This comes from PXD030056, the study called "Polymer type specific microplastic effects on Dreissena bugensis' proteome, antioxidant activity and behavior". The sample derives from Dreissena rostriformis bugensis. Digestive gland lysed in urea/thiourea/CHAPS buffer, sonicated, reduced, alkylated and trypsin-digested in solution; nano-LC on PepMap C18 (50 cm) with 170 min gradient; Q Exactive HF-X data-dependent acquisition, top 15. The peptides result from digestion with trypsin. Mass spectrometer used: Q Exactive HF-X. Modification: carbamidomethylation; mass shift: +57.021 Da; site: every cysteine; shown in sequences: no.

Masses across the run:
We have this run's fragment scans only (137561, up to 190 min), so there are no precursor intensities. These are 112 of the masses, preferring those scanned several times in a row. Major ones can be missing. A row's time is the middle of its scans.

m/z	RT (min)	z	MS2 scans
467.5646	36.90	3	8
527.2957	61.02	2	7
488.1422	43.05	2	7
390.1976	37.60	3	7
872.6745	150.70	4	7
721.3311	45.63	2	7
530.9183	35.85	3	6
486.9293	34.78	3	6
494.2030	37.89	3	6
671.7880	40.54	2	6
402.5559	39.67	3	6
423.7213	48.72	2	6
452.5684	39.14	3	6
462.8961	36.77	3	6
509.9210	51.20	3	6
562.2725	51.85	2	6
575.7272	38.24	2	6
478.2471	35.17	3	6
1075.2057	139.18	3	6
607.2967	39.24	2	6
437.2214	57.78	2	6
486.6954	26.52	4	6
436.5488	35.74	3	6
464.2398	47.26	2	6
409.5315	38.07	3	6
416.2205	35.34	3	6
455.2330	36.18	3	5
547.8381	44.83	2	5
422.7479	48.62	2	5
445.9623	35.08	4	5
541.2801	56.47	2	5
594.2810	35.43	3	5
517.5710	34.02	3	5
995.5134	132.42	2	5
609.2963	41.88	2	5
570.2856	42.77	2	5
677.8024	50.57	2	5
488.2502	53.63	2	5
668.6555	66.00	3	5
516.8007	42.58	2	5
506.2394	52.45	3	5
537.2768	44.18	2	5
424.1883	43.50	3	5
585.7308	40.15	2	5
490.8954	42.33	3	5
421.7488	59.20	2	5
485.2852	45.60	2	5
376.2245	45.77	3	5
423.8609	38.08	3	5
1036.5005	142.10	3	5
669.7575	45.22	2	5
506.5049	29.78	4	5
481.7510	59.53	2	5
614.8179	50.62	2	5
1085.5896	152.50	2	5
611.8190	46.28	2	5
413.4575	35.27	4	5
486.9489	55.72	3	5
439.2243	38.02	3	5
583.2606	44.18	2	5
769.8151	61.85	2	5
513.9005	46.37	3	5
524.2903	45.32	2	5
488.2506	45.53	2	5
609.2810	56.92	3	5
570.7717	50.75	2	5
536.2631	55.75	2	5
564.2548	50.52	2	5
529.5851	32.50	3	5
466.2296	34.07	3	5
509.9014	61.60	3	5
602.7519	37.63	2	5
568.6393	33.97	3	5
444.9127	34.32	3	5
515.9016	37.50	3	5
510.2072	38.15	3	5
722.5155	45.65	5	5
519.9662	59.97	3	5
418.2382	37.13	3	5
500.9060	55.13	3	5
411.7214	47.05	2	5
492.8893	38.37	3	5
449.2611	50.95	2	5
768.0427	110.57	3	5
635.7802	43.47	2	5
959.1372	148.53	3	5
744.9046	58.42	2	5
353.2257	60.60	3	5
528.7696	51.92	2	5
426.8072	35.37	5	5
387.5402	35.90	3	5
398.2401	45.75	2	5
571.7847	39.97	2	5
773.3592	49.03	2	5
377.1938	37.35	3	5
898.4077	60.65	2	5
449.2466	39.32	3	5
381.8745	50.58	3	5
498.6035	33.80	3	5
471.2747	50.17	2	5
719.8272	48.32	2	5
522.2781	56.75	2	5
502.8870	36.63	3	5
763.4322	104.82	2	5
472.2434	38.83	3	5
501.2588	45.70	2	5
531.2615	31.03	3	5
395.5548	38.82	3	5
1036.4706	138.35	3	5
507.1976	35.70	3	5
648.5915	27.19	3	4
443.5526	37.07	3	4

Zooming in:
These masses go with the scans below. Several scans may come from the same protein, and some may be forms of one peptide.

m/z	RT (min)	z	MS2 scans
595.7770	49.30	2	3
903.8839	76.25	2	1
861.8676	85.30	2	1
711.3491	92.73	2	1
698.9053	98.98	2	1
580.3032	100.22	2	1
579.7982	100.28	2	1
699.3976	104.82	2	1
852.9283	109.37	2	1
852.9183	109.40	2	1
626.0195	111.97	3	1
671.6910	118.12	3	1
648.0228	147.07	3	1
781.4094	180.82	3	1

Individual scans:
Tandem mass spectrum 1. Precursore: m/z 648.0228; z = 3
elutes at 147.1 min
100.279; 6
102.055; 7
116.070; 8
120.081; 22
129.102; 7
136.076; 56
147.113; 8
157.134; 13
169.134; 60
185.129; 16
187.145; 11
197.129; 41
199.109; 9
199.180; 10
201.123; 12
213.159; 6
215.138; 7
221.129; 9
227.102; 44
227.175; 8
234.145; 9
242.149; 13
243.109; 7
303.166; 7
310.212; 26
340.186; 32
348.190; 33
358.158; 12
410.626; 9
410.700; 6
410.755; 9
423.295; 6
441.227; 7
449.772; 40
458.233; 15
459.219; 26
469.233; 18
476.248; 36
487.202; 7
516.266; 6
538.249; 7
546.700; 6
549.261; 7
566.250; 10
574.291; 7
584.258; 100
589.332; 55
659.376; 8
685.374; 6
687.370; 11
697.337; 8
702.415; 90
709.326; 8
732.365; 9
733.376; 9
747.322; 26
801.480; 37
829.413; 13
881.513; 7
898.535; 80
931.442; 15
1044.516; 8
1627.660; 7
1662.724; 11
Marked peaks: no ion series assigned
Proposed sequence: no peptide assigned

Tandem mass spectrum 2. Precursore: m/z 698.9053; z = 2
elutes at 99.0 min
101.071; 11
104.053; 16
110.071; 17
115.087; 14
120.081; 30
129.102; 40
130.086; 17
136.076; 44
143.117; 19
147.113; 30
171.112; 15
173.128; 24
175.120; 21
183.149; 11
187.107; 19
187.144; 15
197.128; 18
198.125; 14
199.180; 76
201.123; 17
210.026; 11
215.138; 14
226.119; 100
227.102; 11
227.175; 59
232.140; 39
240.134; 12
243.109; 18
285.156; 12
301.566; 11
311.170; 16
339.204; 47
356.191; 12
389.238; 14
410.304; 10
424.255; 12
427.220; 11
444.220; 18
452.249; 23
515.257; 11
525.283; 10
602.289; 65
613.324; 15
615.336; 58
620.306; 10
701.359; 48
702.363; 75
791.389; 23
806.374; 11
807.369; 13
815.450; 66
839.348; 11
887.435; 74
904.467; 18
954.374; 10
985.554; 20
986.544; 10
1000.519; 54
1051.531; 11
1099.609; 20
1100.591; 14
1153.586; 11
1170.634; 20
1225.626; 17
Marked peaks: 147.113 (y1+), 389.238 (y3+), 615.336 (y5+), 702.363 (y6+), 815.450 (y7+), 985.554 (y9+), 1099.609 (y10+), 1170.634 (y11+), 227.175 (b2+), 129.102 (y1-H2O+), 130.086 (y1-NH3+), 452.249 (b5-NH3+), 199.180 (a2+), 243.109 (int. ANG), 285.156 (int. NGI), 356.191 (int. LANG), 427.220 (int. ISPE)
Proposed sequence: LLANGIISPELEK (very high)
Protein: arginine--tRNA ligase (DPMN_108013, A0A9D4K7R2, Dreissena polymorpha)

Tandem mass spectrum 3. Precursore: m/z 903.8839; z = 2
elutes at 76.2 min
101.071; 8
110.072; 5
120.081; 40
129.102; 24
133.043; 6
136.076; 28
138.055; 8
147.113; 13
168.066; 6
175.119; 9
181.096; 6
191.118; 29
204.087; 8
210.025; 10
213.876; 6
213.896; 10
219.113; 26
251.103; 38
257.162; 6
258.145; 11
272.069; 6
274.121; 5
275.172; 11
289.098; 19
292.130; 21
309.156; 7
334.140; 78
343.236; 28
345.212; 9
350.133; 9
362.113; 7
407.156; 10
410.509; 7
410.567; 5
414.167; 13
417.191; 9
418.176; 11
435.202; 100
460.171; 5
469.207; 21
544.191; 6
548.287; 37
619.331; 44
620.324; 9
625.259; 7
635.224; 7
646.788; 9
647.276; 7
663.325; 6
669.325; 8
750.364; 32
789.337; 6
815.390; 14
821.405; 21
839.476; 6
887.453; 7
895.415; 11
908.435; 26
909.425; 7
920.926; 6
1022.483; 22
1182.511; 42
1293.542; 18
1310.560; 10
Marked peaks: 147.113 (y1+), 275.172 (y2+), 435.202 (y3+), 548.287 (y4+), 619.331 (y5+), 750.364 (y6+), 821.405 (y7+), 908.435 (y8+), 1022.483 (y9+), 1182.511 (y10+), 1310.560 (y11+), 219.113 (b2+), 334.140 (b3+), 625.259 (b5+), 129.102 (y1-H2O+), 257.162 (y2-H2O+), 258.145 (y2-NH3+), 417.191 (y3-H2O+), 418.176 (y3-NH3+), 1293.542 (y11-NH3+), 646.788 (y11-H2O++), 647.276 (y11-NH3++), 191.118 (a2+), 274.121 (int. IC), 289.098 (int. QC), 292.130 (int. YQ), 350.133 (int. ADY), 362.113 (int. CNS), 407.156 (int. DYQ), 101.071 (Q immonium), 120.081 (F immonium), 133.043 (C(cam) immonium), 136.076 (Y immonium)
Proposed sequence: FADYQCNSAMAICQK (very high)
Protein: arginine--tRNA ligase (DPMN_108013, A0A9D4K7R2, Dreissena polymorpha)

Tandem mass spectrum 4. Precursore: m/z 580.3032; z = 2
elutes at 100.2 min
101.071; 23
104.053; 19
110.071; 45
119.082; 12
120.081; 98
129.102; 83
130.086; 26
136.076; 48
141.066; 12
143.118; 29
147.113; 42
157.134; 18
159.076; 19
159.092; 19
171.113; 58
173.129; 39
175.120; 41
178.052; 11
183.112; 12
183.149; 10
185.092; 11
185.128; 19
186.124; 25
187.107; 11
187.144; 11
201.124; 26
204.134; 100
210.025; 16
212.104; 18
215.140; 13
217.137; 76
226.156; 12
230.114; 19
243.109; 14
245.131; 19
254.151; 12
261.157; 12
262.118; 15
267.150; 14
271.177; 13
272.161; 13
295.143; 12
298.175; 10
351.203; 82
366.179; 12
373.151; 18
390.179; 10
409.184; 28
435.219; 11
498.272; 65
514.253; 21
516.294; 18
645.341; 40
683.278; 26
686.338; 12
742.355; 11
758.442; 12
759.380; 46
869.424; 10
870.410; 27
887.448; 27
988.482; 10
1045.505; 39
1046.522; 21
Marked peaks: 147.113 (y1+), 204.134 (y2+), 351.203 (y3+), 498.272 (y4+), 645.341 (y5+), 759.380 (y6+), 887.448 (y7+), 988.482 (y8+), 1045.505 (y9+), 171.113 (b2+), 272.161 (b3+), 129.102 (y1-H2O+), 130.086 (y1-NH3+), 186.124 (y2-H2O+), 187.107 (y2-NH3+), 742.355 (y6-NH3+), 870.410 (y7-NH3+), 254.151 (b3-H2O+), 143.118 (a2+), 141.066 (int. GT-H2O), 159.076 (int. GT), 212.104 (int. TQ-H2O), 230.114 (int. TQ), 243.109 (int. QN), 262.118 (int. NF), 267.150 (int. FF-CO), 295.143 (int. FF), 390.179 (int. QNF), 101.071 (Q immonium), 120.081 (F immonium)
Proposed sequence: LGTQNFFFGK as its M+1 isotope (very high)
Protein: Metaxin-2 (DPMN_078901, A0A9D3YS41, Dreissena polymorpha)

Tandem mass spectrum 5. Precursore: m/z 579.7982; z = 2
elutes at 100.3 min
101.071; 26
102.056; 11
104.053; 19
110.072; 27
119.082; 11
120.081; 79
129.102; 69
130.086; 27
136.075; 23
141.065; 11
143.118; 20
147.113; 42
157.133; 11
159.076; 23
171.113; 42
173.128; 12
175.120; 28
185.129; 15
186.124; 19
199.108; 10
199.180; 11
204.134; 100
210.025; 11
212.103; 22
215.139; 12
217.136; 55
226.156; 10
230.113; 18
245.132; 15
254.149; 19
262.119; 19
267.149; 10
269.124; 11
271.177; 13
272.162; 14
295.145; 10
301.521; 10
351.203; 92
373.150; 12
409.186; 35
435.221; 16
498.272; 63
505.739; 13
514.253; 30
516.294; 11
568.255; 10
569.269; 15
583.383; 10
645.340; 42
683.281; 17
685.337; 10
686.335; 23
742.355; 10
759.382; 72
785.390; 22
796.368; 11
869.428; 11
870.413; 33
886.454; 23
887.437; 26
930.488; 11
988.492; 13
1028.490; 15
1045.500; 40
Marked peaks: 147.113 (y1+), 204.134 (y2+), 351.203 (y3+), 498.272 (y4+), 645.340 (y5+), 759.382 (y6+), 887.437 (y7+), 988.492 (y8+), 1045.500 (y9+), 171.113 (b2+), 272.162 (b3+), 129.102 (y1-H2O+), 130.086 (y1-NH3+), 186.124 (y2-H2O+), 742.355 (y6-NH3+), 870.413 (y7-NH3+), 1028.490 (y9-NH3+), 254.149 (b3-H2O+), 143.118 (a2+), 141.065 (int. GT-H2O), 159.076 (int. GT), 212.103 (int. TQ-H2O), 230.113 (int. TQ), 262.119 (int. NF), 267.149 (int. FF-CO), 295.145 (int. FF), 409.186 (int. NFF), 101.071 (Q immonium), 120.081 (F immonium)
Proposed sequence: LGTQNFFFGK (very high)
Protein: Metaxin-2 (DPMN_078901, A0A9D3YS41, Dreissena polymorpha)

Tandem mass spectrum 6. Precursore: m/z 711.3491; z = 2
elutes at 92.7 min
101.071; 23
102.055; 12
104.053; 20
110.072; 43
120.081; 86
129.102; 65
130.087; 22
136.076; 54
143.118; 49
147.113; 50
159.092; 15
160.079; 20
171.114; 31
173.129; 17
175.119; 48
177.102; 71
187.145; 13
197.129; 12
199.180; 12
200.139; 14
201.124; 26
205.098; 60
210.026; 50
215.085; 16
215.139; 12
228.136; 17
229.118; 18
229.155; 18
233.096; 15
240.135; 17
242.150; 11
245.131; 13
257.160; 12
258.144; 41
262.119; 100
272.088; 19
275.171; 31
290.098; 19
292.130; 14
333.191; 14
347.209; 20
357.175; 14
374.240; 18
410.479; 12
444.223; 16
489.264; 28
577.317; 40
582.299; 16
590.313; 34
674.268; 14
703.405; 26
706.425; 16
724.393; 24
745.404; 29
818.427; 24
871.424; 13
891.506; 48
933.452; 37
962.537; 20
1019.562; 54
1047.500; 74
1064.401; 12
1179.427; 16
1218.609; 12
Marked peaks: 147.113 (y1+), 275.171 (y2+), 374.240 (y3+), 489.264 (y4+), 590.313 (y5+), 703.405 (y6+), 818.427 (y7+), 933.452 (y8+), 1047.500 (y9+), 205.098 (b2+), 262.119 (b3+), 129.102 (y1-H2O+), 130.087 (y1-NH3+), 257.160 (y2-H2O+), 258.144 (y2-NH3+), 177.102 (a2+), 101.071 (Q immonium), 120.081 (F immonium)
Proposed sequence: GFGLNDDLTDVQK (very high)
Protein: Metaxin-2 (DPMN_078901, A0A9D3YS41, Dreissena polymorpha)

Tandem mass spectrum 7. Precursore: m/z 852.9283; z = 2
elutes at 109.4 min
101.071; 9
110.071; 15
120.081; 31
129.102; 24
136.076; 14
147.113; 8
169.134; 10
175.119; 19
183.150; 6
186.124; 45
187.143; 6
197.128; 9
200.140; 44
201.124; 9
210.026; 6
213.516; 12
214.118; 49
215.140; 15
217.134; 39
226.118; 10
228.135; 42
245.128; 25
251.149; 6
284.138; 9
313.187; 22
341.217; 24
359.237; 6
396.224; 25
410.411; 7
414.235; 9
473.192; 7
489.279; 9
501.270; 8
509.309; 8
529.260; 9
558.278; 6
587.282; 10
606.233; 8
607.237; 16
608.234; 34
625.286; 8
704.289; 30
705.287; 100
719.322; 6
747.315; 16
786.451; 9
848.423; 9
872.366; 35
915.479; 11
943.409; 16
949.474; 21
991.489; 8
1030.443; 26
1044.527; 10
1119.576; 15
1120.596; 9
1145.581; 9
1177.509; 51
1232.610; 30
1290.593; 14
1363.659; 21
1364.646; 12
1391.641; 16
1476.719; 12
Marked peaks: 175.119 (y1+), 359.237 (y3+), 786.451 (y7+), 915.479 (y8+), 1044.527 (y9+), 1145.581 (y10+), 1232.610 (y11+), 1363.659 (y12+), 1476.719 (y13+), 228.135 (b2+), 341.217 (b3+), 200.140 (a2+)
Proposed sequence: NILMSTEEANLEAIR as its M+1 isotope (high)

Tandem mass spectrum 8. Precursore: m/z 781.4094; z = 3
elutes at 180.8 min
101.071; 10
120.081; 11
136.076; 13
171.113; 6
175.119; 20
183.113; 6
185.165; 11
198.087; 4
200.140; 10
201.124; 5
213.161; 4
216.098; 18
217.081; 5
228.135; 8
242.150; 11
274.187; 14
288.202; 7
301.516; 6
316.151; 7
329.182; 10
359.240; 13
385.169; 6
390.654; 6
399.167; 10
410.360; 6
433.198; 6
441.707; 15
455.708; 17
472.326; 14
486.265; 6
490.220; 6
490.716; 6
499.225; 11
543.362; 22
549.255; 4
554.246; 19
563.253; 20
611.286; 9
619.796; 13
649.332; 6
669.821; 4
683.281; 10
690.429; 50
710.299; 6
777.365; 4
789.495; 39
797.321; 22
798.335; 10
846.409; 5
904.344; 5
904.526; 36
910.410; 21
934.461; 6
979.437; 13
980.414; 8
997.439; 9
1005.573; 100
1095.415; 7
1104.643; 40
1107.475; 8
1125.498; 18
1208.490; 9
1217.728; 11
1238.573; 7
Marked peaks: 175.119 (y1+), 288.202 (y2+), 359.240 (y3+), 472.326 (y4+), 543.362 (y5+), 690.429 (y6+), 789.495 (y7+), 904.526 (y8+), 1005.573 (y9+), 1104.643 (y10+), 1217.728 (y11+), 683.281 (b6+), 797.321 (b7+), 399.167 (b7++), 910.410 (b8+), 455.708 (b8++), 997.439 (b9+), 499.225 (b9++), 1125.498 (b10+), 563.253 (b10++), 1238.573 (b11+), 619.796 (b11++), 777.365 (b14++), 390.654 (b7-NH3++), 846.409 (b8-CH4SO+), 979.437 (b9-H2O+), 980.414 (b9-NH3+), 490.220 (b9-H2O++), 490.716 (b9-NH3++), 554.246 (b10-H2O++), 611.286 (b11-NH3++), 183.113 (int. IS-H2O), 185.165 (int. LV-CO), 198.087 (int. SQ-H2O), 200.140 (int. NI-CO), 201.124 (int. IS), 213.161 (int. LV), 216.098 (int. SQ), 217.081 (int. TD), 228.135 (int. NI), 242.150 (int. QL), 316.151 (int. VTD), 329.182 (int. ISQ), 101.071 (Q immonium), 120.081 (F immonium)
Proposed sequence: SPDHM(+15.99)VNISQLVTDVFALAIR (very high)
Protein: arginine--tRNA ligase (DPMN_108013, A0A9D4K7R2, Dreissena polymorpha)

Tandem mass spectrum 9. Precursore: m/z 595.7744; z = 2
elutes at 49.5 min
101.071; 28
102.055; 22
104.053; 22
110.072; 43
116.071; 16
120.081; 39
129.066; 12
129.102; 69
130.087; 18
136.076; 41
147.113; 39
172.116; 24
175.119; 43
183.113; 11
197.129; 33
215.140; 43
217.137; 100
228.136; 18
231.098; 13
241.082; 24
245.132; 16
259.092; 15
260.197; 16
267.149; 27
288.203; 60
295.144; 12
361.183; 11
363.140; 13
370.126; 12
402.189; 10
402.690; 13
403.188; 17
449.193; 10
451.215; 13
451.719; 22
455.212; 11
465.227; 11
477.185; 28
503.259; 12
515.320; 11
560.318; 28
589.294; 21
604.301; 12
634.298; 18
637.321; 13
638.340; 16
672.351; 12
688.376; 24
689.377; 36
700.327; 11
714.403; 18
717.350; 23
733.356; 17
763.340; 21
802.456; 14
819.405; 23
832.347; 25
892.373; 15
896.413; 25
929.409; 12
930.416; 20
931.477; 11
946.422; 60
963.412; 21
Marked peaks: 175.119 (y1+), 503.259 (y5+), 634.298 (y6+), 763.340 (y7+), 892.373 (y8+), 963.412 (y9+), 228.136 (b2+), 102.055 (E immonium), 104.053 (M immonium)
Proposed sequence: INAEEMSPSGR (high)
Protein: Metaxin-2 (DPMN_078901, A0A9D3YS41, Dreissena polymorpha)

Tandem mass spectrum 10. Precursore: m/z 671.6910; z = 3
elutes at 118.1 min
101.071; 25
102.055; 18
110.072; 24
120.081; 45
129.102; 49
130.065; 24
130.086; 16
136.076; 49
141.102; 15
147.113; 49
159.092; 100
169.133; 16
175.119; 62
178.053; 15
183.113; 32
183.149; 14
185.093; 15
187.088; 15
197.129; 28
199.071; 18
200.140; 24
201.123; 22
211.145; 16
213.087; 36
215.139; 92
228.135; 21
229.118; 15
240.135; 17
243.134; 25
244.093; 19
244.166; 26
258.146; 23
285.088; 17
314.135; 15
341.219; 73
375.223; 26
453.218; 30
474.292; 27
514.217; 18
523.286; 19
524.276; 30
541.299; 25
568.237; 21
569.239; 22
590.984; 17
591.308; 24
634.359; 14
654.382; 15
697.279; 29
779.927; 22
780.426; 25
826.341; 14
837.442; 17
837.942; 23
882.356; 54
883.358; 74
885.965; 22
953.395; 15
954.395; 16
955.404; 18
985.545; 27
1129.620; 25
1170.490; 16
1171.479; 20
Marked peaks: 147.113 (y1+), 375.223 (y3+), 474.292 (y4+), 1129.620 (y9+), 779.927 (y13++), 837.442 (y14++), 885.965 (y15++), 590.984 (y15+++), 243.134 (b2+), 129.102 (y1-H2O+), 130.086 (y1-NH3+), 258.146 (y2-H2O+), 102.055 (a1+), 215.139 (a2+), 341.219 (int. QLV), 514.217 (int. PDSAE(+14.02)), 101.071 (Q immonium), 159.092 (W immonium), 780.426 (y13++ 13C), 837.942 (y14++ 13C)
Proposed sequence: EIPDSAE(+14.02)KWEQLVVVEK (very low) or EIPDSAEK(+14.02)WEQLVVVEK (very low)
Protein: Proteasome activator complex subunit 4-like HEAT repeat-like domain-containing protein (DPMN_099434, A0A9D4LFH4, Dreissena polymorpha), if the peptide is right

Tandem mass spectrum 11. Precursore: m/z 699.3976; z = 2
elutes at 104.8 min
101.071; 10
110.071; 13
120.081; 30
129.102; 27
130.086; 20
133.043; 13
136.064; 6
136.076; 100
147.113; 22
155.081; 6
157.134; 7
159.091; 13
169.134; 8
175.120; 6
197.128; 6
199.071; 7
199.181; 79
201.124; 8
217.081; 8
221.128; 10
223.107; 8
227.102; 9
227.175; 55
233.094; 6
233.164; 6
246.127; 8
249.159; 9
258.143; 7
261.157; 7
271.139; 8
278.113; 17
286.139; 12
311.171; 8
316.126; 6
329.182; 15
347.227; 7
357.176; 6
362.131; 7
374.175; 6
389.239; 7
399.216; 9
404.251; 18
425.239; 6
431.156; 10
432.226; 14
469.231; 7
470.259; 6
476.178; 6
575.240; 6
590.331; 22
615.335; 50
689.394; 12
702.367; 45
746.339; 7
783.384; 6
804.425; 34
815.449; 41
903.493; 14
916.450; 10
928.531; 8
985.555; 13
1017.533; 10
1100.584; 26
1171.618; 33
Against scan 2, the neutral mass is about 0.98 Da heavier. Shared peaks include scan 2's b2+, y1+, y3+, y5+, y6+, y7+ and y9+. Moved by the same mass: scan 2's y10+ to 1100.584, y11+ to 1171.618.
Marked peaks: 147.113 (y1+), 389.239 (y3+), 615.335 (y5+), 702.367 (y6+), 815.449 (y7+), 928.531 (y8+), 985.555 (y9+), 1100.584 (y10+), 1171.618 (y11+), 227.175 (b2+), 470.259 (b5+), 129.102 (y1-H2O+), 130.086 (y1-NH3+), 258.143 (y2-H2O+), 199.181 (a2+), 201.124 (int. IS), 227.102 (int. PE), 286.139 (int. N(+0.98)GI), 357.176 (int. LAN(+0.98)G), 469.231 (int. PELE)
Proposed sequence: LLAN(+0.98)GIISPELEK (very high)
Protein: arginine--tRNA ligase (DPMN_108013, A0A9D4K7R2, Dreissena polymorpha)

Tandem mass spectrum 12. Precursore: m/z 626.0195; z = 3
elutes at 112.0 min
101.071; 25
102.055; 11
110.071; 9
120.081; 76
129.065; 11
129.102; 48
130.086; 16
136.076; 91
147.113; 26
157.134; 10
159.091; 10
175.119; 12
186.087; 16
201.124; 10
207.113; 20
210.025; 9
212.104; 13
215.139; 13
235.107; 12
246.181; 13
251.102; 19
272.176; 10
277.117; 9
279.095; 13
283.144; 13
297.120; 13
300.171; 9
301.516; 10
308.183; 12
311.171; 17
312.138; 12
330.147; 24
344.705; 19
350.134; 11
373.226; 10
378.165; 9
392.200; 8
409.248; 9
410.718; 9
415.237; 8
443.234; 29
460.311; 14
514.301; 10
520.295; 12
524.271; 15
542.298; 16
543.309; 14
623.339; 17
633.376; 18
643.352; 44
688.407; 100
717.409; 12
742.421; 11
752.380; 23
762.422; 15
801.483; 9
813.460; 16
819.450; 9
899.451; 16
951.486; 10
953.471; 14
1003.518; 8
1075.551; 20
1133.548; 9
Marked peaks: 147.113 (y1+), 246.181 (y2+), 460.311 (y4+), 688.407 (y6+), 344.705 (y6++), 801.483 (y7+), 373.226 (b3+), 520.295 (b4+), 762.422 (b6+), 819.450 (b7+), 1075.551 (b9+), 643.352 (b11++), 129.102 (y1-H2O+), 130.086 (y1-NH3+), 312.138 (int. PMT-H2O), 330.147 (int. PMT), 443.234 (int. IPMT), 542.298 (int. PMTLV), 101.071 (Q immonium), 120.081 (F immonium)
Proposed sequence: K(+14.02)VMFVE(+14.02)GQQIPMTLVK (moderate)
Protein: arginine--tRNA ligase (DPMN_108013, A0A9D4K7R2, Dreissena polymorpha), if the peptide is right

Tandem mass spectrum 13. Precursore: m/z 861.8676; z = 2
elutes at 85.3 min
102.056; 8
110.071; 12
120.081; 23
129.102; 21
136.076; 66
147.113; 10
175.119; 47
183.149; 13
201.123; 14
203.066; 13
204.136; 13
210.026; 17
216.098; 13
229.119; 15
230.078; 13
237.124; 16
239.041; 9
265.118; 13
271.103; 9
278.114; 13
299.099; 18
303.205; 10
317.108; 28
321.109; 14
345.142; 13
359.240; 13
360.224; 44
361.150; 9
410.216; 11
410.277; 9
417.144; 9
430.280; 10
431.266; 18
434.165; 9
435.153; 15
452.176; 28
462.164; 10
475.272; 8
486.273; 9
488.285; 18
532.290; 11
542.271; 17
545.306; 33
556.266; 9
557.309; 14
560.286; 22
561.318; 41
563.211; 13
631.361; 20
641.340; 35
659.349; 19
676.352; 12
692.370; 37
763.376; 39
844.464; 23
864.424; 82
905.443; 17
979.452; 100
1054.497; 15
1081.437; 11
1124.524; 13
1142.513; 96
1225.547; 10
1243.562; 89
Marked peaks: 175.119 (y1+), 359.240 (y3+), 430.280 (y4+), 561.318 (y5+), 763.376 (y7+), 864.424 (y8+), 979.452 (y9+), 1142.513 (y10+), 1243.562 (y11+), 203.066 (b2+), 317.108 (b4+), 1225.547 (y11-H2O+), 299.099 (b4-H2O+), 462.164 (b5-H2O+), 563.211 (b6-H2O+), 230.078 (int. DGG), 237.124 (int. YT-CO), 265.118 (int. YT), 278.114 (int. GGY), 435.153 (int. TSDM), 136.076 (Y immonium)
Proposed sequence: SDGGYTYDTSDMAAIR (very high)
Protein: arginine--tRNA ligase (DPMN_108013, A0A9D4K7R2, Dreissena polymorpha)

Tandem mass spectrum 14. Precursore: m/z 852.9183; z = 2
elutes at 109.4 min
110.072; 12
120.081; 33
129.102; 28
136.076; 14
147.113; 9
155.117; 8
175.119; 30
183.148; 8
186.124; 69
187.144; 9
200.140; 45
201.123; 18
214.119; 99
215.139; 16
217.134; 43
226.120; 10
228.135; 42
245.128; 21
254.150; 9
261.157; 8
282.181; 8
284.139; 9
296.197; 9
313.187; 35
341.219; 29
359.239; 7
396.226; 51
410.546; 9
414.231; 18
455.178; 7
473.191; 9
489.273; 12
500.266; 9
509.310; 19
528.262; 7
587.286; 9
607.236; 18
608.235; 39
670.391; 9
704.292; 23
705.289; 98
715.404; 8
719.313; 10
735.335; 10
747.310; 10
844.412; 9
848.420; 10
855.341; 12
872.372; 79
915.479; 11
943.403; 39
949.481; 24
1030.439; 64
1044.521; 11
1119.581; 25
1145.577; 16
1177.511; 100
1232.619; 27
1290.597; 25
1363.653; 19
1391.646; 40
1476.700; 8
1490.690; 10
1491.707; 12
Marked peaks: 147.113 (y1+), 489.273 (y4+), 735.335 (y6+), 848.420 (y7+), 949.481 (y8+), 1119.581 (y10+), 473.191 (b4+), 129.102 (y1-H2O+), 587.286 (y5-NH3+), 455.178 (b4-H2O+), 215.139 (a2+), 844.412 (precursor-NH3++)
Proposed sequence: ELDDLGLTLMDEGRK (moderate)
Protein: arginine--tRNA ligase (DPMN_108013, A0A9D4K7R2, Dreissena polymorpha), if the peptide is right

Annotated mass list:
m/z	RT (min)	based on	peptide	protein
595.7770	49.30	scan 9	INAEEMSPSGR	Metaxin-2 (A0A9D3YS41)
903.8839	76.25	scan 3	FADYQCNSAMAICQK	arginine--tRNA ligase (A0A9D4K7R2)
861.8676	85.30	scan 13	SDGGYTYDTSDMAAIR	arginine--tRNA ligase (A0A9D4K7R2)
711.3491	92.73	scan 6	GFGLNDDLTDVQK	Metaxin-2 (A0A9D3YS41)
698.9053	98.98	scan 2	LLANGIISPELEK	arginine--tRNA ligase (A0A9D4K7R2)
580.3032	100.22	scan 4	LGTQNFFFGK as its M+1 isotope	Metaxin-2 (A0A9D3YS41)
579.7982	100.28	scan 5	LGTQNFFFGK	Metaxin-2 (A0A9D3YS41)
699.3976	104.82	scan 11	LLAN(+0.98)GIISPELEK	arginine--tRNA ligase (A0A9D4K7R2)
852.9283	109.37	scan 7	NILMSTEEANLEAIR as its M+1 isotope	-
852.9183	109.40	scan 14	ELDDLGLTLMDEGRK (uncertain)	arginine--tRNA ligase (A0A9D4K7R2), if the peptide is right
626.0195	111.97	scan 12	K(+14.02)VMFVE(+14.02)GQQIPMTLVK (uncertain)	arginine--tRNA ligase (A0A9D4K7R2), if the peptide is right
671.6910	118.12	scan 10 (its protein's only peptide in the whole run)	EIPDSAE(+14.02)KWEQLVVVEK (only a guess)	Proteasome activator complex subunit 4-like HEAT repeat-like domain-containing protein (A0A9D4LFH4), if the peptide is right (rests on one peptide)
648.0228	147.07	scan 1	not assigned	-
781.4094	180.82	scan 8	SPDHM(+15.99)VNISQLVTDVFALAIR	arginine--tRNA ligase (A0A9D4K7R2)

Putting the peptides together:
- Scans 2, 3, 8, 11 and 13: 4 peptides of arginine--tRNA ligase (DPMN_108013, A0A9D4K7R2, Dreissena polymorpha). These scans cover residues 35-47, 73-93, 111-125 and 379-394 of its 450 residues. Scans 12 and 14 may belong here too.
- Scans 4, 5, 6 and 9: 3 peptides of Metaxin-2 (DPMN_078901, A0A9D3YS41, Dreissena polymorpha). These scans cover residues 59-69, 94-106 and 195-204 of its 259 residues.